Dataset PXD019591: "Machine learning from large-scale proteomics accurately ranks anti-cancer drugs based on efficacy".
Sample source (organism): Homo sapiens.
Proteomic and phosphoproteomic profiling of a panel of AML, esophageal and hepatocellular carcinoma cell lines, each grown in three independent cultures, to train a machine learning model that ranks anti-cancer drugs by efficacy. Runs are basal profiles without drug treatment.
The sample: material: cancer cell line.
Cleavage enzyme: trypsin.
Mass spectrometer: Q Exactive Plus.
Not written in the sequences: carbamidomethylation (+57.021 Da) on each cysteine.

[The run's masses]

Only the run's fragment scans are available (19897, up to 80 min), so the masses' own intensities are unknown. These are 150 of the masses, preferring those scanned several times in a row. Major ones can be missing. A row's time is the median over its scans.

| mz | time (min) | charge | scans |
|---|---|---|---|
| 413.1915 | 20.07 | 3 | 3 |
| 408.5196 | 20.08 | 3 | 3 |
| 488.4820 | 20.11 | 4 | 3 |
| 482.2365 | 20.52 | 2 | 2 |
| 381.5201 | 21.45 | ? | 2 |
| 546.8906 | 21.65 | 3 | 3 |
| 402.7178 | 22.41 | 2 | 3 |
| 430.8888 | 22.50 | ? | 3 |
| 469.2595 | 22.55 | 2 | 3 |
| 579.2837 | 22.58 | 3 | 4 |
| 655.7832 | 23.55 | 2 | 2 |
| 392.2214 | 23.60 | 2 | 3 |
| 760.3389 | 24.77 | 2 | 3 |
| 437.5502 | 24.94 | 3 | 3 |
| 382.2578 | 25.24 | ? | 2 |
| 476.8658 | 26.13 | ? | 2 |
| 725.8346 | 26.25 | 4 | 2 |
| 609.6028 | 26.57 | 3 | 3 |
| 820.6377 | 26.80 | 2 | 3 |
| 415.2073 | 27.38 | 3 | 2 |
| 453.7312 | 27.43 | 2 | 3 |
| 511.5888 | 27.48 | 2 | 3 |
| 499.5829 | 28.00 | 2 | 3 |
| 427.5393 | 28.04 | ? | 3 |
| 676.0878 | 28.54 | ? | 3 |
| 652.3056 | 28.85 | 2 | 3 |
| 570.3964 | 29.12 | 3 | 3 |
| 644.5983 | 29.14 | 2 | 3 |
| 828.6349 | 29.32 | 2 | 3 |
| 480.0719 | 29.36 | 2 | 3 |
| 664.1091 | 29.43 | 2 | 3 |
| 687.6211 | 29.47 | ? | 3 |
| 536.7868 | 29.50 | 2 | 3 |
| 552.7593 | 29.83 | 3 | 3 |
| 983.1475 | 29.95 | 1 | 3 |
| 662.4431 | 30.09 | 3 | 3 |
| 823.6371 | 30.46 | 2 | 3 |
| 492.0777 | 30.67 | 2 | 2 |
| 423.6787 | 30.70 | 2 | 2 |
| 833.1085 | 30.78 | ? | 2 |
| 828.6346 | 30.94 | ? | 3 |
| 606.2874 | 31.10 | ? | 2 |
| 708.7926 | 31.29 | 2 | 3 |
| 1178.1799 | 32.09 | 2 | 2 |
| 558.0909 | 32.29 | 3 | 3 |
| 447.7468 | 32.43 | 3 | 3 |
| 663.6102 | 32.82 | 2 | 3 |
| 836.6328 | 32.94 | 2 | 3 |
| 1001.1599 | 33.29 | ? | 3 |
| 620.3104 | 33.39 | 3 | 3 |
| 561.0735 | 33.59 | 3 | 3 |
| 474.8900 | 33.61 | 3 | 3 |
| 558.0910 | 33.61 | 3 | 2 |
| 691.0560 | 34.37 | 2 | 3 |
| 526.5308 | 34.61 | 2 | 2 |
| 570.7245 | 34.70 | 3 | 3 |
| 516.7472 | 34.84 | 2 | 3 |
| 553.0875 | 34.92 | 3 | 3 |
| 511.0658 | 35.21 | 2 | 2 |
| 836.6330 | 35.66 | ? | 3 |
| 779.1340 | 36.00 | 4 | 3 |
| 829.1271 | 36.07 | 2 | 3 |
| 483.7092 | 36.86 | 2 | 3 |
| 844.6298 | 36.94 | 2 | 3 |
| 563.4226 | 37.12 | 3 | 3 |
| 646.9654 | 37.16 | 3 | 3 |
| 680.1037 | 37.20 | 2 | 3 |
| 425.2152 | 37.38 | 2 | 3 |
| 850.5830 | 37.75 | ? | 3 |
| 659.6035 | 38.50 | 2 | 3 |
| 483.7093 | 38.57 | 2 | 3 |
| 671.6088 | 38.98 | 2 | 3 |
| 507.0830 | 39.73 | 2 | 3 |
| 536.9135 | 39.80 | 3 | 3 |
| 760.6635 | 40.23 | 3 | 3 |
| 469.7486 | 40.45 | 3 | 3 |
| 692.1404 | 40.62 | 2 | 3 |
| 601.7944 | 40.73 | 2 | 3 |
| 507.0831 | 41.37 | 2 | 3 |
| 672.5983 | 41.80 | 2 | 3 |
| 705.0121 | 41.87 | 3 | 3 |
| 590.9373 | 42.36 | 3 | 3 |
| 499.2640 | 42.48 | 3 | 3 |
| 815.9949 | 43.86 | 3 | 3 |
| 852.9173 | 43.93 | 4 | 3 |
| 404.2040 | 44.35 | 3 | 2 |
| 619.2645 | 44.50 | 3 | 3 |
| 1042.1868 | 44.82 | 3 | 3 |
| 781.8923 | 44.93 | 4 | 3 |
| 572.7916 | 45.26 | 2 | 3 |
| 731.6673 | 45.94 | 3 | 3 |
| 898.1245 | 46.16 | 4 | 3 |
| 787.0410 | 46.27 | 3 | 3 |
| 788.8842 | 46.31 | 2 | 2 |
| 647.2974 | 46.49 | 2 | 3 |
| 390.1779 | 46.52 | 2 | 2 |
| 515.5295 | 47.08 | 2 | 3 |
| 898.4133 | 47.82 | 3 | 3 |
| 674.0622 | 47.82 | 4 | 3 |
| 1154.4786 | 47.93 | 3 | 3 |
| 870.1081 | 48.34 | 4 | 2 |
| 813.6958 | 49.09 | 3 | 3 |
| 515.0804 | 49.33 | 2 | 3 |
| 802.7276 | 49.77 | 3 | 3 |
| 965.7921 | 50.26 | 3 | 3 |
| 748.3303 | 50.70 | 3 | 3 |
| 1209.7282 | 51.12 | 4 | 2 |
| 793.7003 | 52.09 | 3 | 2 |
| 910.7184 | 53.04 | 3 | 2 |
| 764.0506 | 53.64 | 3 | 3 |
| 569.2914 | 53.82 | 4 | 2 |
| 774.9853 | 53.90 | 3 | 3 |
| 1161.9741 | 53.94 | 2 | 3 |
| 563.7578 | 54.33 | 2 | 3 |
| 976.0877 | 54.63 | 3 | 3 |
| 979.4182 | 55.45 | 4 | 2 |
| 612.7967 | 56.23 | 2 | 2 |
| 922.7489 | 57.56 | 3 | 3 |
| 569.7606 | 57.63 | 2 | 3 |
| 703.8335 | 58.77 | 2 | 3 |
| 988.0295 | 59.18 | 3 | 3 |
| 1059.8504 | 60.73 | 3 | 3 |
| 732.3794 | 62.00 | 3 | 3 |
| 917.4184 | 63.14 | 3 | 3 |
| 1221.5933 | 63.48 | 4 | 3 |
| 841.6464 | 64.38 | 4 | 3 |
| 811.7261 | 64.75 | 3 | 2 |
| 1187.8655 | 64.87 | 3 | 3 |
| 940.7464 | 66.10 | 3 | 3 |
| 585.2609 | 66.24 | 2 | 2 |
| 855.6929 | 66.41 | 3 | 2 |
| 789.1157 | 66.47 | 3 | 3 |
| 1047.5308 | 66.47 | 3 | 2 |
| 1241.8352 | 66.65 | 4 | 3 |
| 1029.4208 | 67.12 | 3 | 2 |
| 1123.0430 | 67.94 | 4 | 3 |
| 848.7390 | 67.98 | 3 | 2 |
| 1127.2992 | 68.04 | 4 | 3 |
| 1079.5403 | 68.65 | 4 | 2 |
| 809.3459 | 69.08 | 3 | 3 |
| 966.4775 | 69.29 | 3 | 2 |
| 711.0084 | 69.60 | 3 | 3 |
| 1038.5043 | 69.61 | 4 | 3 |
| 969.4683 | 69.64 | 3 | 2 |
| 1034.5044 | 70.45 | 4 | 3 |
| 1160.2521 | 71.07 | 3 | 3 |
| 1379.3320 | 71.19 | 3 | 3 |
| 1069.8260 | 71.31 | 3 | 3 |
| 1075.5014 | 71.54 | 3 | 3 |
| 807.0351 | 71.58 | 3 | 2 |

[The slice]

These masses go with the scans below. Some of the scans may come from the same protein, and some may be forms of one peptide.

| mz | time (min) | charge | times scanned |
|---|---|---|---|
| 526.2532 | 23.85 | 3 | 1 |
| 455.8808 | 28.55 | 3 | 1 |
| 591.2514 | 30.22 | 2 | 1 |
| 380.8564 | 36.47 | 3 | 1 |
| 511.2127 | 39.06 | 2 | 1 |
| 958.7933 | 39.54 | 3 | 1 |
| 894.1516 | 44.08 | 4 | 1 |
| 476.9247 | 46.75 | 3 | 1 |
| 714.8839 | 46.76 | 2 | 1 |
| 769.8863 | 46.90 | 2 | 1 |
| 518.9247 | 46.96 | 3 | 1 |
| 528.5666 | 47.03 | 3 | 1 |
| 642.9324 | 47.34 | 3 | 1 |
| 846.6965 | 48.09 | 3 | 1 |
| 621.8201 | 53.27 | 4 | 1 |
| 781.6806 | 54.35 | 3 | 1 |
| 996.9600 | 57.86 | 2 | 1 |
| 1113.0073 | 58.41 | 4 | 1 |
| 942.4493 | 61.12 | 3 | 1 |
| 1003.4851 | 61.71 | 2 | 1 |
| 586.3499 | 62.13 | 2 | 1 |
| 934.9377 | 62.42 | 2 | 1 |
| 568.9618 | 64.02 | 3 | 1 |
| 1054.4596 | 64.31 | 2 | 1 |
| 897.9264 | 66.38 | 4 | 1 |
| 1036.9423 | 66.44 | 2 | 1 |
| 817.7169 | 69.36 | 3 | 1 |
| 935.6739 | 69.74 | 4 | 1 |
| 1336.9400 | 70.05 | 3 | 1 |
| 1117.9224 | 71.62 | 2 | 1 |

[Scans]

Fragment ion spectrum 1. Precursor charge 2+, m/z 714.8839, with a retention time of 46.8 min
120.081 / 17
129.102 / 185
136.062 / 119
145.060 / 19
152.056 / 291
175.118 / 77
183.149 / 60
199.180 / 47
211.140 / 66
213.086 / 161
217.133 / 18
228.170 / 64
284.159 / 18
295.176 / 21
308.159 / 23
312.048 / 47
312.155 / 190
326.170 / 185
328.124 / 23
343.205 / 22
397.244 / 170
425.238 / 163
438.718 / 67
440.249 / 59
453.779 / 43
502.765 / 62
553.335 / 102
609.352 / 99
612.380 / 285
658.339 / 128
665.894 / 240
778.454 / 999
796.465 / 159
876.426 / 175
Proposed sequence: LPDVKPS[+79.9663]PINLR
Conf.: almost certain
Other candidates: nothing close
From: BCLAF1 and THRAP3 family member 3 (BCLAF3, A2AJT9)
Interpreted peaks: 175.118: y1 | 183.149: a2 | 211.140: b2 | 213.086: internal-PD | 228.170: internal-VK | 308.159: b3-H2O | 312.155: internal-PDV | 326.170: b3 | 397.244: a4 | 425.238: b4 | 438.718: y7++ | 440.249: internal-PDVK | 453.779: y8-H3PO4++ | 502.765: y8++ | 553.335: b5 | 609.352: y11-H3PO4++ | 612.380: y5 | 658.339: y11++ | 665.894: prec-H3PO4++ | 778.454: y7-H3PO4 | 876.426: y7

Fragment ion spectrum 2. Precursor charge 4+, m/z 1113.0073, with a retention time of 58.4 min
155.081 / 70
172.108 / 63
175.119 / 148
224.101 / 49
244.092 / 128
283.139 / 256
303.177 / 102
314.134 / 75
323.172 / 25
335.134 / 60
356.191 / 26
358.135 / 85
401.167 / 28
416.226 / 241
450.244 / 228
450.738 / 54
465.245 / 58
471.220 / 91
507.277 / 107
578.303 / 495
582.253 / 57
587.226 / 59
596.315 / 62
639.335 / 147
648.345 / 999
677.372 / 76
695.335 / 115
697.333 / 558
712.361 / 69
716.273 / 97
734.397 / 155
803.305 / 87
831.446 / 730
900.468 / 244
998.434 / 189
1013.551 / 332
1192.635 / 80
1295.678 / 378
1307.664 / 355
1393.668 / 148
Proposed sequence: NENLQLGPLGRDPPQECSTFSPTDSGEEPGQLS[+79.9663]PGVQFQR
Conf.: highly likely
Other candidates: nothing close
From: Cyclin-dependent kinase 18 (CDK18, Q07002)
Interpreted peaks: 155.081: internal-GP | 175.119: y1 | 244.092: b2 | 283.139: internal-PGQ | 303.177: y2 | 314.134: internal-PTD | 323.172: internal-PPQ | 356.191: internal-NLQ | 358.135: b3 | 401.167: internal-SPTD | 416.226: y7++ | 450.244: y3 | 450.738: y8-H3PO4++ | 471.220: b4 | 507.277: y9-H3PO4++ | 578.303: y4 | 582.253: b5-NH3 | 587.226: internal-PTDSGE | 648.345: y12-H3PO4++ | 677.372: y5 | 695.335: b6-NH3 | 697.333: y12++ | 712.361: b6 | 734.397: y6 | 831.446: y7 | 900.468: y8-H3PO4 | 998.434: y8 | 1013.551: y9-H3PO4 | 1192.635: b11 | 1295.678: y12-H3PO4 | 1307.664: b12 | 1393.668: y12

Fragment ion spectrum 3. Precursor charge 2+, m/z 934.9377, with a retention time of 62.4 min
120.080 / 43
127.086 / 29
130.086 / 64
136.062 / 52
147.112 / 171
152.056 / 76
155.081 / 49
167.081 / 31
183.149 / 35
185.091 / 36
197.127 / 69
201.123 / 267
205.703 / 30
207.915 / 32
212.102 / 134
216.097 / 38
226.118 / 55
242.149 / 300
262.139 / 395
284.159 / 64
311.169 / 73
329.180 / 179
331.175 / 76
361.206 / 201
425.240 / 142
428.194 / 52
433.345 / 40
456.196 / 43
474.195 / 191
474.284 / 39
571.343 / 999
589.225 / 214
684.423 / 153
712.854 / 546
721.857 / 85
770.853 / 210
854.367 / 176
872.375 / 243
Proposed sequence: GALSPGGFDDS[+79.9663]TLPLVDK
Conf.: more likely than not
Other candidates: GALSPGGFDDST[+79.9663]LPLVDK [less likely]
From: Splicing regulator ARVCF (ARVCF, O00192)
Interpreted peaks for the first candidate: 120.080: immonium F | 127.086: internal-PG-CO | 130.086: y1-NH3 | 147.112: y1 | 155.081: internal-PG | 167.081: internal-SP-H2O | 185.091: internal-SP | 201.123: internal-LS | 212.102: internal-PGG | 242.149: b3 | 262.139: y2 | 311.169: b4-H2O | 329.180: b4 | 361.206: y3 | 425.240: internal-PLVD | 474.195: internal-PGGFD | 571.343: y5 | 589.225: internal-PGGFDD | 684.423: y6 | 721.857: y14-H3PO4++ | 770.853: y14++

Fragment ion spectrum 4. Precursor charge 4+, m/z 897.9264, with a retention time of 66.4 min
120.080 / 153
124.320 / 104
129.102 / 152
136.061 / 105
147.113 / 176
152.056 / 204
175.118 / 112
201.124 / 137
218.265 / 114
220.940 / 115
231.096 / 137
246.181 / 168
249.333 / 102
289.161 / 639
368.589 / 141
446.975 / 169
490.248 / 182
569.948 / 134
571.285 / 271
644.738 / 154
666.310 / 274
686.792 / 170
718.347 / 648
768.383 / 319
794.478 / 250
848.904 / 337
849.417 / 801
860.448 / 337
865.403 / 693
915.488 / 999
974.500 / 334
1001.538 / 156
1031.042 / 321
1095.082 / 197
Proposed sequence: RGEDLFM[+15.9949]CM[+15.9949]DIQLVEALCGFQKPISTLDNR
Conf.: highly likely
Other candidates: nothing close
From: DnaJ homolog subfamily A member 1 (DNAJA1, P31689)
Interpreted peaks: 120.080: immonium F | 175.118: y1 | 201.124: internal-IS | 289.161: y2 | 571.285: b5 | 718.347: b6 | 768.383: y13++ | 860.448: y15++ | 865.403: b7 | 915.488: y8 | 974.500: y17++ | 1031.042: y18++ | 1095.082: y19++

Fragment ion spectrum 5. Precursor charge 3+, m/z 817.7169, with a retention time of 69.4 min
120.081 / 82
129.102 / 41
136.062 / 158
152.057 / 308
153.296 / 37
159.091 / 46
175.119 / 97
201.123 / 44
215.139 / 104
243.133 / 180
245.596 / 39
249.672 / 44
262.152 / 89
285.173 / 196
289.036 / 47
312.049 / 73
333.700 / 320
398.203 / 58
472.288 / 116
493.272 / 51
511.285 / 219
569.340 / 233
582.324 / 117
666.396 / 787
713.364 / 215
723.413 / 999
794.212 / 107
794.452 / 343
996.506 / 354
Proposed sequence: ASGS[+79.9663]LLAMWNGSSLSDAGPPPISR
Conf.: about even
Other candidates: AS[+79.9663]GSLLAMWNGSSLSDAGPPPISR [about even]
From: Pleckstrin homology-like domain family B member 2 (PHLDB2, Q86SQ0)
Interpreted peaks for the first candidate: 159.091: immonium W | 175.119: y1 | 201.123: internal-SL | 262.152: y2 | 285.173: y5++ | 333.700: y6++ | 398.203: b5-H3PO4 | 472.288: y4 | 511.285: b6-H3PO4 | 569.340: y5 | 582.324: b7-H3PO4 | 666.396: y6 | 713.364: b8-H3PO4 | 723.413: y7 | 794.452: y8 | 996.506: y10

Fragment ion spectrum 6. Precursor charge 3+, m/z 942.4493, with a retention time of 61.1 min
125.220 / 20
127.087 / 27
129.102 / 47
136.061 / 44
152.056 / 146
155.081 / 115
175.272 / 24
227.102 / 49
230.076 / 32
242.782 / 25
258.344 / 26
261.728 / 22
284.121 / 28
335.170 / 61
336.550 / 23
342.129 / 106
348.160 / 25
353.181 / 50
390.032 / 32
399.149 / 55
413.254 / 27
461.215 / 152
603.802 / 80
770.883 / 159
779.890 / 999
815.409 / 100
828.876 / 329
Proposed sequence: GPEDSWLLLSAPGPTPASPRPAS[+79.9663]PCGK
Conf.: about even
Other candidates: GPEDSWLLLSAPGPTPAS[+79.9663]PRPASPCGK [less likely]
From: Nuclear factor of activated T-cells, cytoplasmic 4 (NFATC4, Q14934)
Interpreted peaks for the first candidate: 127.087: a2 | 129.102: y1-H2O | 155.081: b2 | 227.102: internal-PE | 284.121: b3 | 342.129: internal-PED | 353.181: internal-PGPT | 399.149: b4 | 413.254: internal-WLL | 461.215: y4 | 603.802: y12-H3PO4++ | 779.890: y16-H3PO4++ | 815.409: y17-H3PO4++ | 828.876: y16++

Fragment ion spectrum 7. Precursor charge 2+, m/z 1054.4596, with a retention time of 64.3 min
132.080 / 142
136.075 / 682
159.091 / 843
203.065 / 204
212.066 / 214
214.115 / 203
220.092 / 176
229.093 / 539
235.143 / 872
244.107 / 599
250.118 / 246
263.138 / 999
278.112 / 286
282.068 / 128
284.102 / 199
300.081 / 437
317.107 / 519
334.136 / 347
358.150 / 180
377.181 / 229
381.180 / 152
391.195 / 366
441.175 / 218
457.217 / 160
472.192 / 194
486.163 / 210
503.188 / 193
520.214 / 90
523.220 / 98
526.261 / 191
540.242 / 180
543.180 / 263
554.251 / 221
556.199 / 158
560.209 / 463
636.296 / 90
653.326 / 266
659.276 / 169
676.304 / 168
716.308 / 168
Proposed sequence: VYINYYDMNAANVGWNNS
Conf.: highly likely
Other candidates: nothing close
From: Macrophage migration inhibitory factor (MIF, P14174)
Interpreted peaks: 136.075: immonium Y | 159.091: immonium W | 203.065: y2-NH3 | 220.092: y2 | 229.093: internal-NN | 235.143: a2 | 244.107: internal-GW | 250.118: internal-NY-CO | 263.138: b2 | 278.112: internal-NY | 317.107: y3-NH3 | 334.136: y3 | 358.150: internal-GWN | 391.195: internal-YIN | 441.175: internal-NYY | 457.217: internal-NVGW | 472.192: internal-GWNN | 503.188: y4-NH3 | 520.214: y4 | 556.199: internal-NYYD | 560.209: y5-NH3 | 636.296: b5-NH3 | 653.326: b5 | 659.276: y6-NH3 | 676.304: y6

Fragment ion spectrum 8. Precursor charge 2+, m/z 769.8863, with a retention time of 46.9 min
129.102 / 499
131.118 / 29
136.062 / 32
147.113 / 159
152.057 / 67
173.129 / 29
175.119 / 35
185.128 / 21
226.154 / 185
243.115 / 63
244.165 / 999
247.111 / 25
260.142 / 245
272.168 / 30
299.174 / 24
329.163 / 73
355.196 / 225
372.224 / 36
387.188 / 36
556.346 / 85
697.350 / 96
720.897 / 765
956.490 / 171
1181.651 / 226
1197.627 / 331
Proposed sequence: KMS[+79.9663]IQDSLALQPK
Conf.: about even
Other candidates: KMSIQDS[+79.9663]LALQPK [less likely]
From: Pleckstrin homology-like domain family B member 2 (PHLDB2, Q86SQ0)
Interpreted peaks for the first candidate: 129.102: y1-H2O | 147.113: y1 | 185.128: internal-LA | 226.154: y2-H2O | 243.115: b2-NH3 | 244.165: y2 | 260.142: b2 | 329.163: b3-H3PO4 | 355.196: y3-NH3 | 372.224: y3 | 387.188: internal-DSLA | 556.346: y5 | 720.897: prec-H3PO4++ | 956.490: b9-H3PO4 | 1181.651: y11-H3PO4 | 1197.627: b11-H3PO4

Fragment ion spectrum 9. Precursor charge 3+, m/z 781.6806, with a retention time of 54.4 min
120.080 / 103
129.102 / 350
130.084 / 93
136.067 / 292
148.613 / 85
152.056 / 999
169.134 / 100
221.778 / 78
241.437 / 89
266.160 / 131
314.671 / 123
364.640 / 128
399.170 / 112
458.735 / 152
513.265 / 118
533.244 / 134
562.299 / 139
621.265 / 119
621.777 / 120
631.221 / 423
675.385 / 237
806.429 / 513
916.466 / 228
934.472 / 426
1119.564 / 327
Proposed sequence: KHS[+79.9663]ES[+79.9663]PPSTLNAQMLNGMIK
Conf.: highly likely
Other candidates: nothing close
From: Myelin regulatory factor (MYRF, Q9Y2G1)
Interpreted peaks: 129.102: y1-H2O | 130.084: y1-NH3 | 266.160: b2 | 364.640: b6-H3PO4++ | 513.265: internal-PSTLN | 562.299: y5 | 631.221: b5-H3PO4 | 675.385: y6 | 806.429: y7 | 934.472: y8 | 1119.564: y10

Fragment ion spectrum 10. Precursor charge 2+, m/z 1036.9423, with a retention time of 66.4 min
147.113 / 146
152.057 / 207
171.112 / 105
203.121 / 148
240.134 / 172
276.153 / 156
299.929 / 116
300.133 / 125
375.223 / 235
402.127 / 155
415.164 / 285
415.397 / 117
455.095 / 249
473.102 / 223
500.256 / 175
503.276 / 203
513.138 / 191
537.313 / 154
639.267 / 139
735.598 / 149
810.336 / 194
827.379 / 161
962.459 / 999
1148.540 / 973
Proposed sequence: MVS[+79.9663]DINNAWGCLEQVEK
Conf.: almost certain
Other candidates: nothing close
From: Alpha-actinin-1 (ACTN1, P12814)
Interpreted peaks: 147.113: y1 | 203.121: a2 | 276.153: y2 | 300.133: b3-H3PO4 | 375.223: y3 | 415.164: b4-H3PO4 | 503.276: y4 | 513.138: b4 | 827.379: b8-H3PO4 | 962.459: y8 | 1148.540: y9

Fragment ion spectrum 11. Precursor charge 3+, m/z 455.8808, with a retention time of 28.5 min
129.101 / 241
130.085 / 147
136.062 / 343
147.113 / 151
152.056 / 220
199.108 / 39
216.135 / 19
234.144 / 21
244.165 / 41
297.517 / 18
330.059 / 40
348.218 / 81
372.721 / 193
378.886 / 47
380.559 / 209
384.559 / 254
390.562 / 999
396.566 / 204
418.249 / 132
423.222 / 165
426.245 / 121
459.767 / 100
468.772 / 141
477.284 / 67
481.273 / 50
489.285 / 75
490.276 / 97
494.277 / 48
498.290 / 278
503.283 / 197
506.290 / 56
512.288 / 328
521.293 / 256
Proposed sequence: no confident match

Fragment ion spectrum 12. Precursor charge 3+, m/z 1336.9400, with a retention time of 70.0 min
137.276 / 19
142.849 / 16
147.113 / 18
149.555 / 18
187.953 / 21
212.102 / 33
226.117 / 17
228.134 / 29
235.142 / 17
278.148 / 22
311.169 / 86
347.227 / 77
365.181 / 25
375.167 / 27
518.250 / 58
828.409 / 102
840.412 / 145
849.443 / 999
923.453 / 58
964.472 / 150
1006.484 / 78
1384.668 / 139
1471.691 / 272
Proposed sequence: VQT[+79.9663]PPWHPPGAPS[+79.9663]PGLLQDSDSLSGSYLDPNYQSIK
Conf.: about even
Other candidates: VQT[+79.9663]PPWHPPGAPSPGLLQDS[+79.9663]DSLSGSYLDPNYQSIK [less likely]; VQT[+79.9663]PPWHPPGAPSPGLLQDSDS[+79.9663]LSGSYLDPNYQSIK [less likely]
From: Myelin regulatory factor (MYRF, Q9Y2G1), if the peptide is right
Interpreted peaks for the first candidate: 147.113: y1 | 212.102: internal-PN | 226.117: internal-PGA | 228.134: b2 | 311.169: b3-H3PO4 | 347.227: y3 | 375.167: internal-PNY | 518.250: internal-PPWH | 828.409: b7-H3PO4 | 849.443: y7 | 964.472: y8 | 1384.668: y12 | 1471.691: y13

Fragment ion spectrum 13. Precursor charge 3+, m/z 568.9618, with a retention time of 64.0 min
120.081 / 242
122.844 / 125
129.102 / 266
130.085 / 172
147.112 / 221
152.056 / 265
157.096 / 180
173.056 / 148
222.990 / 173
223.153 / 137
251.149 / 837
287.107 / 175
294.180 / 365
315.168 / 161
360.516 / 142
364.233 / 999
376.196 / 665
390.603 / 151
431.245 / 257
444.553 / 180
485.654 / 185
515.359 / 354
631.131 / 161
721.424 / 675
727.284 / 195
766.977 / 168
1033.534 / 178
Proposed sequence: LHLPIGDS[+79.9663]ASNLLFK
Conf.: highly likely
Other candidates: nothing close
From: CTP synthase 2 (CTPS2, Q9NRF8)
Interpreted peaks: 120.081: immonium F | 129.102: y1-H2O | 130.085: y1-NH3 | 147.112: y1 | 173.056: internal-GD | 223.153: a2 | 251.149: b2 | 294.180: y2 | 315.168: internal-SNL | 364.233: b3 | 431.245: y8-H3PO4++ | 721.424: y6 | 1033.534: y10-H3PO4

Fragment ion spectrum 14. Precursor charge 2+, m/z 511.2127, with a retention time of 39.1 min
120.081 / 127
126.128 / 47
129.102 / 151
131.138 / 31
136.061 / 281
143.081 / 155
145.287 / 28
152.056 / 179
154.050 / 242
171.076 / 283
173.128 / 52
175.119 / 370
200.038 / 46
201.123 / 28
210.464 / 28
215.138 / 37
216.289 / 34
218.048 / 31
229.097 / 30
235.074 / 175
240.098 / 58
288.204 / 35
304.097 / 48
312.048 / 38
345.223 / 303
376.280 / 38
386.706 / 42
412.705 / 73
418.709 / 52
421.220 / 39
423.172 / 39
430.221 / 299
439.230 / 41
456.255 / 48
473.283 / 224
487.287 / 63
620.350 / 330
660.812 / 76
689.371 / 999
Proposed sequence: SM[+15.9949]S[+79.9663]FQGIR
Conf.: almost certain
Other candidates: nothing close
From: Desmoplakin (DSP, P15924)
Interpreted peaks: 120.081: immonium F | 171.076: b2-CH4SO | 175.119: y1 | 235.074: b2 | 288.204: y2 | 304.097: b3-H3PO4 | 345.223: y3 | 418.709: y7-H3PO4++ | 456.255: y4-NH3 | 473.283: y4 | 620.350: y5 | 689.371: y6-H3PO4

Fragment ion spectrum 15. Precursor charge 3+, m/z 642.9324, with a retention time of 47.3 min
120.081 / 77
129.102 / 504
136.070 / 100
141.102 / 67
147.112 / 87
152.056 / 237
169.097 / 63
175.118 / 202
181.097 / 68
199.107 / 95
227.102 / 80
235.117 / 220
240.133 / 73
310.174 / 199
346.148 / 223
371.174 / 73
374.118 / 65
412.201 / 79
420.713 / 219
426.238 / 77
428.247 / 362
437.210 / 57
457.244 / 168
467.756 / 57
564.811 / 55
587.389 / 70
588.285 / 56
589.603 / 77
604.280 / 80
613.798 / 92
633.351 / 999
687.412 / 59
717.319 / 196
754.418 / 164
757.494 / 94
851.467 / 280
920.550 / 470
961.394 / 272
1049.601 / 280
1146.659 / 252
Proposed sequence: AKDQNES[+79.9663]LDEEMFYK
Conf.: highly likely
Other candidates: nothing close
From: Fermitin family homolog 2 (FERMT2, Q96AC1)
Interpreted peaks: 120.081: immonium F | 129.102: y1-H2O | 147.112: y1 | 310.174: y2 | 457.244: y3 | 588.285: y4 | 717.319: y5 | 961.394: y7

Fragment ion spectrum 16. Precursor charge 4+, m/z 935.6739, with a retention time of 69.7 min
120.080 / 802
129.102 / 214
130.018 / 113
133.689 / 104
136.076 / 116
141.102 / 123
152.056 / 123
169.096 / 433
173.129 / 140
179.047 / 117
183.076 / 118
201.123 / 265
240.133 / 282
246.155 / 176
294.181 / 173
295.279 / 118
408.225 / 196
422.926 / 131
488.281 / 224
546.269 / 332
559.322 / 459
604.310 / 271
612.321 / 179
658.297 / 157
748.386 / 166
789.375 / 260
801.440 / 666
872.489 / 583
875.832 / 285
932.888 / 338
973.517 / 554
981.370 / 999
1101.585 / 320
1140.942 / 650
Proposed sequence: S[+79.9663]RAPGPRDTDDDEEEPDPYGFIVQTAEIAEIAR
Conf.: more likely than not
Other candidates: SRAPGPRDT[+79.9663]DDDEEEPDPYGFIVQTAEIAEIAR [less likely]
From: Centrosomal protein of 170 kDa protein B (CEP170B, Q9Y4F5)
Interpreted peaks for the first candidate: 120.080: immonium F | 136.076: immonium Y | 141.102: internal-AP-CO | 169.096: internal-AP | 246.155: y2 | 488.281: y4 | 559.322: y5 | 801.440: y7 | 872.489: y8 | 875.832: b15++ | 932.888: b17-H3PO4++ | 973.517: y9 | 1101.585: y10

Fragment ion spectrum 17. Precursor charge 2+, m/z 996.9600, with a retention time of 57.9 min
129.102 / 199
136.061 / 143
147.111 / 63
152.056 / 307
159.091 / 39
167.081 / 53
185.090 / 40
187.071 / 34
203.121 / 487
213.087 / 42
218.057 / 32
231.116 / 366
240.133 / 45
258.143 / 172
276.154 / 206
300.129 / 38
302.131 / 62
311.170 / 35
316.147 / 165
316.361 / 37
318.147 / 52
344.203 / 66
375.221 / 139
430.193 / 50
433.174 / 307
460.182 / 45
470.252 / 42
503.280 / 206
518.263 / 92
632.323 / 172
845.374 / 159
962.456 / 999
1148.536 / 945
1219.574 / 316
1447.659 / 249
Compared with scan 10, this peptide measures about 79.96 Da lighter. Shared peaks include scan 10's y1, y2, y3, y4, y8 and y9. Moved by the same mass: scan 10's b4 to 433.174.
Proposed sequence: MVSDINNAWGCLEQVEK
Conf.: almost certain
Other candidates: nothing close
From: Alpha-actinin-1 (ACTN1, P12814)
Interpreted peaks: 129.102: y1-H2O | 147.111: y1 | 159.091: immonium W | 203.121: a2 | 218.057: internal-GC | 231.116: b2 | 258.143: y2-H2O | 276.154: y2 | 300.129: internal-NNA | 302.131: internal-VSD | 316.147: internal-SDI | 318.147: b3 | 375.221: y3 | 430.193: internal-SDIN | 433.174: b4 | 460.182: internal-GCLE | 503.280: y4 | 632.323: y5 | 845.374: b8 | 962.456: y8 | 1148.536: y9 | 1219.574: y10 | 1447.659: y12

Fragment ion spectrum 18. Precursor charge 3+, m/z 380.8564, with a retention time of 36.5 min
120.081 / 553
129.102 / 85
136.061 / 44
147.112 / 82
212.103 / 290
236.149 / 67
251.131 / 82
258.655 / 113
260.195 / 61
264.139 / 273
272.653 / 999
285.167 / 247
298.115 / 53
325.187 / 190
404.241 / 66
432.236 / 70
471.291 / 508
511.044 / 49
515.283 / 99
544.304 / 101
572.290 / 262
Proposed sequence: RQFS[+79.9663]APNLK
Conf.: almost certain
Other candidates: nothing close
From: Isoform 3 of Kinesin-like protein KIF1B (KIF1B, O60333-3)
Interpreted peaks: 120.081: immonium F | 129.102: y1-H2O | 147.112: y1 | 212.103: internal-PN | 236.149: y4++ | 251.131: b4-H3PO4++ | 260.195: y2 | 285.167: b2 | 325.187: internal-PNL | 404.241: a3 | 432.236: b3 | 471.291: y4 | 572.290: b5-H3PO4

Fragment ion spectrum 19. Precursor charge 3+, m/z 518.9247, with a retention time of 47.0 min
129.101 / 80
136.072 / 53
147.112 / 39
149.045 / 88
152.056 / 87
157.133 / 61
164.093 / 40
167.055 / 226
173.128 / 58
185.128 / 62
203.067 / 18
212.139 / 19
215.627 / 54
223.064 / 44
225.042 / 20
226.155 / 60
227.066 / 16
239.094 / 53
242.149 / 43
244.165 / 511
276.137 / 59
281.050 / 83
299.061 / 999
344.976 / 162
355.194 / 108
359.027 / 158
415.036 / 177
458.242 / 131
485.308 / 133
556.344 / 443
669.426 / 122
Proposed sequence: KM[+15.9949]S[+79.9663]IQDSLALQPK
Conf.: highly likely
Other candidates: KM[+15.9949]SIQDS[+79.9663]LALQPK [less likely]
From: Pleckstrin homology-like domain family B member 2 (PHLDB2, Q86SQ0)
Interpreted peaks for the first candidate: 129.101: y1-H2O | 147.112: y1 | 212.139: b2-CH4SO | 226.155: y2-H2O | 244.165: y2 | 276.137: b2 | 355.194: y3-NH3 | 458.242: b4-H3PO4 | 485.308: y4 | 556.344: y5 | 669.426: y6

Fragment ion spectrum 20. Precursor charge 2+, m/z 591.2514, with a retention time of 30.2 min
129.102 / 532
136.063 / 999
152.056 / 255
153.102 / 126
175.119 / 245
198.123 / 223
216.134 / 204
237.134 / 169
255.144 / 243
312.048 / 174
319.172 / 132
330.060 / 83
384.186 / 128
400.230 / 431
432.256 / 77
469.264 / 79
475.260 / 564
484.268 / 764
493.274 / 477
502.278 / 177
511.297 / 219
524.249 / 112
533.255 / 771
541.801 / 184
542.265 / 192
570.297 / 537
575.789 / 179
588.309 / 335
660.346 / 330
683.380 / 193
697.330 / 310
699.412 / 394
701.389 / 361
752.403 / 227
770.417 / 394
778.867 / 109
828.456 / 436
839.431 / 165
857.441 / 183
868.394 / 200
Proposed sequence: KSS[+79.9663]IS[+79.9663]SISGR
Conf.: about even
Other candidates: KSS[+79.9663]ISS[+79.9663]ISGR [about even]
From: Pleckstrin homology-like domain family B member 2 (PHLDB2, Q86SQ0)
Interpreted peaks for the first candidate: 175.119: y1 | 198.123: b2-H2O | 216.134: b2 | 319.172: y3 | 432.256: y4 | 542.265: prec-H3PO4++ | 588.309: y6-H3PO4 | 701.389: y7-H3PO4 | 868.394: y8-H3PO4

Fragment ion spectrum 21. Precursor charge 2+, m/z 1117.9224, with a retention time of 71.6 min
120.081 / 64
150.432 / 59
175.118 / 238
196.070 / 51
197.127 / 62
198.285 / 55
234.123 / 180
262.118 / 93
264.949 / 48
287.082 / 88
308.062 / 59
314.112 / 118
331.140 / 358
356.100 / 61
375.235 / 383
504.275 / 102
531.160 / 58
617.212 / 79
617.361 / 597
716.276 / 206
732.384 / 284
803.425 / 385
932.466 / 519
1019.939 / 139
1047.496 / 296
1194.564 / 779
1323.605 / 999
Proposed sequence: NFS[+79.9663]CGS[+79.9663]VEFDEADLESLR
Conf.: almost certain
Other candidates: nothing close
From: Pleckstrin homology-like domain family B member 2 (PHLDB2, Q86SQ0)
Interpreted peaks: 120.081: immonium F | 175.118: y1 | 234.123: a2 | 262.118: b2 | 331.140: b3-H3PO4 | 375.235: y3 | 504.275: y4 | 617.361: y5 | 732.384: y6 | 803.425: y7 | 932.466: y8 | 1047.496: y9 | 1194.564: y10 | 1323.605: y11

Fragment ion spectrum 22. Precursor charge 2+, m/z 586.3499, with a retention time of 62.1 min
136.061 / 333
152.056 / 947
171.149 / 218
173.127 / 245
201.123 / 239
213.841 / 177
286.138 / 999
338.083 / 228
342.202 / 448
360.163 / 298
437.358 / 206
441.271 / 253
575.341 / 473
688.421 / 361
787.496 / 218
Proposed sequence: DGIVVIIDISK
Conf.: highly likely
Other candidates: nothing close
From: Gem-associated protein 5 (GEMIN5, Q8TEQ6)
Interpreted peaks: 286.138: b3 | 342.202: internal-IID | 441.271: internal-VIID | 575.341: y5 | 688.421: y6 | 787.496: y7

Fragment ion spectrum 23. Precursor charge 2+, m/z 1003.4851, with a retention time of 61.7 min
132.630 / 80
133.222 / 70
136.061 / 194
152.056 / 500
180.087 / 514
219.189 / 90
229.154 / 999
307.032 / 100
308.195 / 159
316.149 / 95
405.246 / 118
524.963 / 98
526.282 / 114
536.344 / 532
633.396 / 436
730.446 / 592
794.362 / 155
Proposed sequence: RGSLGEEGS[+79.9663]EPPPPPPLPL
Conf.: about even
Other candidates: RGS[+79.9663]LGEEGSEPPPPPPLPL [less likely]
From: Nuclear factor of activated T-cells, cytoplasmic 4 (NFATC4, Q14934), if the peptide is right
Interpreted peaks for the first candidate: 229.154: y2 | 308.195: internal-PPL | 536.344: y5 | 633.396: y6 | 730.446: y7

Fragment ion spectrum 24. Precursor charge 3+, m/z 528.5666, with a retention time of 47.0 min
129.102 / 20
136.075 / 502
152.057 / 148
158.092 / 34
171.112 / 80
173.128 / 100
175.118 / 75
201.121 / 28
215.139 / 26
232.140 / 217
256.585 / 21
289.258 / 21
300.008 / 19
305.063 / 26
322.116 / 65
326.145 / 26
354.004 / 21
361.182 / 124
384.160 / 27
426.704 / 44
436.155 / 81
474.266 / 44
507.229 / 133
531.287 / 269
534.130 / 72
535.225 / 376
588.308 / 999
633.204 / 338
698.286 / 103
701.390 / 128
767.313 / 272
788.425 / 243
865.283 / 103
Proposed sequence: S[+79.9663]HDNVYSLGGLEGR
Conf.: almost certain
Other candidates: nothing close
From: Pleckstrin homology-like domain family B member 2 (PHLDB2, Q86SQ0)
Interpreted peaks: 136.075: immonium Y | 158.092: y1-NH3 | 171.112: internal-LG | 173.128: internal-SL-CO | 175.118: y1 | 201.121: internal-SL | 232.140: y2 | 305.063: b2 | 322.116: b3-H3PO4 | 361.182: y3 | 436.155: b4-H3PO4 | 474.266: y4 | 531.287: y5 | 534.130: b4 | 535.225: b5-H3PO4 | 588.308: y6 | 633.204: b5 | 698.286: b6-H3PO4 | 701.390: y7 | 788.425: y8 | 865.283: b7-H2O

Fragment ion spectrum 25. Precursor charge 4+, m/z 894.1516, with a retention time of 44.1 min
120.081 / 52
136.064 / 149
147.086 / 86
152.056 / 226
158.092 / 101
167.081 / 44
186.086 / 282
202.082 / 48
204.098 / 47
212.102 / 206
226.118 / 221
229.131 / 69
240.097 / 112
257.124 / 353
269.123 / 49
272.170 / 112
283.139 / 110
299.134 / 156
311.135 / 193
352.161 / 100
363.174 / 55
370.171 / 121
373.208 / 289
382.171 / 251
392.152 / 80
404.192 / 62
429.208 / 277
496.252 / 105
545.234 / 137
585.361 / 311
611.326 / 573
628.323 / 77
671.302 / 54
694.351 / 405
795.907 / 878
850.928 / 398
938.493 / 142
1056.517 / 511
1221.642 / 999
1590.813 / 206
Proposed sequence: NAAFGQSGGAGSDSNS[+79.9663]PGNVQPNSAPSVESHPVLEK
Conf.: about even
Other candidates: NAAFGQS[+79.9663]GGAGSDSNSPGNVQPNSAPSVESHPVLEK [less likely]; NAAFGQSGGAGSDS[+79.9663]NSPGNVQPNSAPSVESHPVLEK [less likely]; NAAFGQSGGAGS[+79.9663]DSNSPGNVQPNSAPSVESHPVLEK [less likely]
From: YTH domain-containing family protein 1 (YTHDF1, Q9BYJ9), if the peptide is right
Interpreted peaks for the first candidate: 120.081: immonium F | 158.092: a2 | 186.086: b2 | 202.082: internal-SN | 212.102: internal-PN | 226.118: internal-QP | 229.131: a3 | 240.097: b3-NH3 | 257.124: b3 | 269.123: internal-PGN | 299.134: internal-PNS | 370.171: internal-PNSA | 404.192: b4 | 496.252: internal-PGNVQ | 585.361: y5 | 611.326: y11++ | 795.907: y15++ | 850.928: y16-H2O++ | 938.493: y8 | 1221.642: y11 | 1590.813: y15

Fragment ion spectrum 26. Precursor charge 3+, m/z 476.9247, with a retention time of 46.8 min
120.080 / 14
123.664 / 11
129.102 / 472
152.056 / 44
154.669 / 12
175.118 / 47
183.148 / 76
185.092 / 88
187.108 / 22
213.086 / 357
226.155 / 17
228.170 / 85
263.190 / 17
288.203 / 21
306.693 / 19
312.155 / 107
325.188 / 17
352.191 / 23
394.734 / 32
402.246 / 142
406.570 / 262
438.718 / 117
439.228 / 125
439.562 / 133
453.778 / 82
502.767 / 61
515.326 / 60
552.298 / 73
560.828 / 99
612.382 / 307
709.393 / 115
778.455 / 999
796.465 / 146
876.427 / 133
Same neutral mass as scan 1, in a different charge state and at about the same time. Recurring here: scan 1's y1, y5, y7, y7++ and y8++.
Proposed sequence: LPDVKPS[+79.9663]PINLR
Conf.: almost certain
Other candidates: nothing close
From: BCLAF1 and THRAP3 family member 3 (BCLAF3, A2AJT9)
Interpreted peaks: 175.118: y1 | 183.148: a2 | 185.092: internal-PD-CO | 213.086: internal-PD | 226.155: internal-KP | 228.170: internal-VK | 288.203: y2 | 306.693: y5++ | 312.155: internal-PDV | 325.188: internal-PIN | 402.246: y3 | 438.718: y7++ | 439.228: y11+++ | 439.562: y11+++ isotope | 453.778: y8-H3PO4++ | 502.767: y8++ | 515.326: y4 | 552.298: y9++ | 560.828: y10-H3PO4++ | 612.382: y5 | 778.455: y7-H3PO4 | 876.427: y7

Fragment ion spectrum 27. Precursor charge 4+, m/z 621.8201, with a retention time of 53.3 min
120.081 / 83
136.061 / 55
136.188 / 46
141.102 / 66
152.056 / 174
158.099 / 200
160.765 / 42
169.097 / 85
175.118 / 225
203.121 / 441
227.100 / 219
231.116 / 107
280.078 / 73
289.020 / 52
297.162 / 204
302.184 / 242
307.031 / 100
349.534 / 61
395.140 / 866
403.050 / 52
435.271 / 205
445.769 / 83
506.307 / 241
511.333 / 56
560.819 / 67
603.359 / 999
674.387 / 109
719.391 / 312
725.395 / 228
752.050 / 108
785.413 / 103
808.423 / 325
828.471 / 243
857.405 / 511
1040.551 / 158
Proposed sequence: MVIQLRPGRS[+79.9663]PEPDGPAPAFLR
Conf.: highly likely
Other candidates: nothing close
From: Centrosomal protein of 170 kDa protein B (CEP170B, Q9Y4F5)
Interpreted peaks: 120.081: immonium F | 141.102: internal-PA-CO | 169.097: internal-PA | 175.118: y1 | 203.121: a2 | 227.100: internal-PE | 231.116: b2 | 302.184: y5++ | 435.271: y3 | 506.307: y4 | 511.333: internal-IQLR | 560.819: b10-H3PO4++ | 603.359: y5 | 752.050: y20+++ | 808.423: b15-H3PO4++ | 828.471: y8 | 857.405: b15++ | 1040.551: y10

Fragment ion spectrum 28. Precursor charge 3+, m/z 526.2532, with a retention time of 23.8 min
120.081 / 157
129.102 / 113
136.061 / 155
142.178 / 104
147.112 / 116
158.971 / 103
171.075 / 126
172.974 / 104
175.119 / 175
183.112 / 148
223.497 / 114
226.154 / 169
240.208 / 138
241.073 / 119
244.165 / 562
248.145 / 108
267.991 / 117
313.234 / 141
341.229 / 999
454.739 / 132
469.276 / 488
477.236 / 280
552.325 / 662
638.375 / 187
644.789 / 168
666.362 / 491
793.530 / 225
Proposed sequence: RALPNNTSSS[+79.9663]PQPK
Conf.: about even
Other candidates: RALPNNTS[+79.9663]SSPQPK [less likely]; RALPNNTSS[+79.9663]SPQPK [less likely]
From: Cellular tumor antigen p53 (TP53, P04637)
Interpreted peaks for the first candidate: 129.102: y1-H2O | 147.112: y1 | 226.154: y2-H2O | 244.165: y2 | 313.234: a3 | 341.229: b3 | 469.276: y4 | 552.325: b5 | 638.375: a6 | 666.362: b6

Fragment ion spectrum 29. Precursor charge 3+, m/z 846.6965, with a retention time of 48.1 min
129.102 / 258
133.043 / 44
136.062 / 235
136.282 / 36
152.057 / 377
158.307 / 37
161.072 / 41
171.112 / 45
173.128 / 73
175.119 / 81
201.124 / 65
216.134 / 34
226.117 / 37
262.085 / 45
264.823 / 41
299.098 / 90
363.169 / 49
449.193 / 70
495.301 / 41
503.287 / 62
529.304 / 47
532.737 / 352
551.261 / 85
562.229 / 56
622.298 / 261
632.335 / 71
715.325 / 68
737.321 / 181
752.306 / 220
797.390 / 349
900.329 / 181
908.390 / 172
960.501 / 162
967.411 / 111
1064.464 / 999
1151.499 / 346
Proposed sequence: SLSKSDS[+79.9663]DLLTCSPTEDATMGSR
Conf.: less likely
Other candidates: SLS[+79.9663]KSDSDLLTCSPTEDATMGSR [less likely]; SLSKS[+79.9663]DSDLLTCSPTEDATMGSR [less likely]
From: Ankyrin repeat and SAM domain-containing protein 1A (ANKS1A, Q92625)
Interpreted peaks for the first candidate: 133.043: immonium C(cam) | 173.128: a2 | 175.119: y1 | 201.124: b2 | 216.134: internal-SK | 262.085: internal-TC | 503.287: b5 | 532.737: y10++ | 551.261: y5 | 622.298: y6 | 737.321: y7 | 900.329: b8 | 967.411: y9 | 1064.464: y10 | 1151.499: y11

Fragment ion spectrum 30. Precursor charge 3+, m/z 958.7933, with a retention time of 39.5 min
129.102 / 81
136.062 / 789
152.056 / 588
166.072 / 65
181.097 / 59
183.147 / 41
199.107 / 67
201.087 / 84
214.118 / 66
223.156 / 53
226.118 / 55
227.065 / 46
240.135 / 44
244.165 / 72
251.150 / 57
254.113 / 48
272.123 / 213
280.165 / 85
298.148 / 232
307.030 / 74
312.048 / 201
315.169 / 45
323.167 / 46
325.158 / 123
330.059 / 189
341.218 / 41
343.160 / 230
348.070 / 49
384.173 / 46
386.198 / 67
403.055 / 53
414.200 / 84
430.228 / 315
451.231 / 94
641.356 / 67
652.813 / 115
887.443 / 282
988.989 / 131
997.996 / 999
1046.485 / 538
Proposed sequence: EAAAAPTVAPGPAQPGHVS[+79.9663]PTPATTSPGEK
Conf.: about even
Other candidates: EAAAAPTVAPGPAQPGHVSPT[+79.9663]PATTSPGEK [less likely]
From: Numb-like protein (NUMBL, Q9Y6R0), if the peptide is right
Interpreted peaks for the first candidate: 129.102: y1-H2O | 201.087: b2 | 214.118: internal-AAA | 226.118: internal-APG | 240.135: internal-AAP | 254.113: b3-H2O | 272.123: b3 | 315.169: y3-H2O | 343.160: b4 | 414.200: b5 | 430.228: y4 | 451.231: internal-PGPAQ | 887.443: y9 | 997.996: y21-H3PO4++

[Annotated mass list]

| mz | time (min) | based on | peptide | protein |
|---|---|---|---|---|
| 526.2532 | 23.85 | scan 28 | RALPNNTSSS[+79.9663]PQPK (site uncertain) | TP53 |
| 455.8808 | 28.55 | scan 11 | unassigned | - |
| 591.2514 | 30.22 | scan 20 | KSS[+79.9663]IS[+79.9663]SISGR (site uncertain) | PHLDB2 |
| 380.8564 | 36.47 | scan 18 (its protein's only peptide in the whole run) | RQFS[+79.9663]APNLK | KIF1B (rests on one peptide) |
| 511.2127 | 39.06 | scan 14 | SM[+15.9949]S[+79.9663]FQGIR | DSP |
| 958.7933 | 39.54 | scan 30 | EAAAAPTVAPGPAQPGHVS[+79.9663]PTPATTSPGEK (only a guess) | NUMBL, if the peptide is right |
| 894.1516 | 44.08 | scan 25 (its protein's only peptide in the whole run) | NAAFGQSGGAGSDSNS[+79.9663]PGNVQPNSAPSVESHPVLEK (only a guess) | YTHDF1, if the peptide is right (rests on one peptide) |
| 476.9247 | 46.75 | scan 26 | LPDVKPS[+79.9663]PINLR | BCLAF3 |
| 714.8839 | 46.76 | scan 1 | LPDVKPS[+79.9663]PINLR | BCLAF3 |
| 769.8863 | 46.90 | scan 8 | KMS[+79.9663]IQDSLALQPK (site uncertain) | PHLDB2 |
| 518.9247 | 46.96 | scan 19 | KM[+15.9949]S[+79.9663]IQDSLALQPK (site uncertain) | PHLDB2 |
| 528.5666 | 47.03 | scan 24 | S[+79.9663]HDNVYSLGGLEGR | PHLDB2 |
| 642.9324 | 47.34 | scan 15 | AKDQNES[+79.9663]LDEEMFYK | FERMT2 |
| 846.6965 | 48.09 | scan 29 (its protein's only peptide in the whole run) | SLSKSDS[+79.9663]DLLTCSPTEDATMGSR (site uncertain) | ANKS1A (rests on one peptide) |
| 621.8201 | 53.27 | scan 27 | MVIQLRPGRS[+79.9663]PEPDGPAPAFLR | CEP170B |
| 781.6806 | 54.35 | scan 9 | KHS[+79.9663]ES[+79.9663]PPSTLNAQMLNGMIK | MYRF |
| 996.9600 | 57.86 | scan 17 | MVSDINNAWGCLEQVEK | ACTN1 |
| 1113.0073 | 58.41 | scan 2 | NENLQLGPLGRDPPQECSTFSPTDSGEEPGQLS[+79.9663]PGVQFQR | CDK18 |
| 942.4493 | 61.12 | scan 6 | GPEDSWLLLSAPGPTPASPRPAS[+79.9663]PCGK (site uncertain) | NFATC4 |
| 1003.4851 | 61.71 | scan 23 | RGSLGEEGS[+79.9663]EPPPPPPLPL (uncertain) | NFATC4, if the peptide is right |
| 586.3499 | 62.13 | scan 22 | DGIVVIIDISK | GEMIN5 |
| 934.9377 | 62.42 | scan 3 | GALSPGGFDDS[+79.9663]TLPLVDK (site uncertain) | ARVCF |
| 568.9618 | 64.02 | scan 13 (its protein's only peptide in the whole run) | LHLPIGDS[+79.9663]ASNLLFK | CTPS2 (rests on one peptide) |
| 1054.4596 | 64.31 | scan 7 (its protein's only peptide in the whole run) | VYINYYDMNAANVGWNNS | MIF (rests on one peptide) |
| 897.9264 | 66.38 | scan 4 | RGEDLFM[+15.9949]CM[+15.9949]DIQLVEALCGFQKPISTLDNR | DNAJA1 |
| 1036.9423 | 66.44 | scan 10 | MVS[+79.9663]DINNAWGCLEQVEK | ACTN1 |
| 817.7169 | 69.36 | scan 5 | ASGS[+79.9663]LLAMWNGSSLSDAGPPPISR (site uncertain) | PHLDB2 |
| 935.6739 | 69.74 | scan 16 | S[+79.9663]RAPGPRDTDDDEEEPDPYGFIVQTAEIAEIAR (site uncertain) | CEP170B |
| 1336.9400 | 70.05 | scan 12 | VQT[+79.9663]PPWHPPGAPS[+79.9663]PGLLQDSDSLSGSYLDPNYQSIK (uncertain) | MYRF, if the peptide is right |
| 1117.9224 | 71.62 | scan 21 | NFS[+79.9663]CGS[+79.9663]VEFDEADLESLR | PHLDB2 |

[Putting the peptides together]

- Scans 5, 8, 19, 20, 21 and 24: 5 peptides of Pleckstrin homology-like domain family B member 2 (PHLDB2, Q86SQ0). These scans cover residues 157-170, 172-195, 210-222, 382-399 and 413-422 of its 1253 residues.
- Scans 16 and 27: 2 peptides of Centrosomal protein of 170 kDa protein B (CEP170B, Q9Y4F5). These scans cover residues 844-865 and 1296-1328 of its 1589 residues.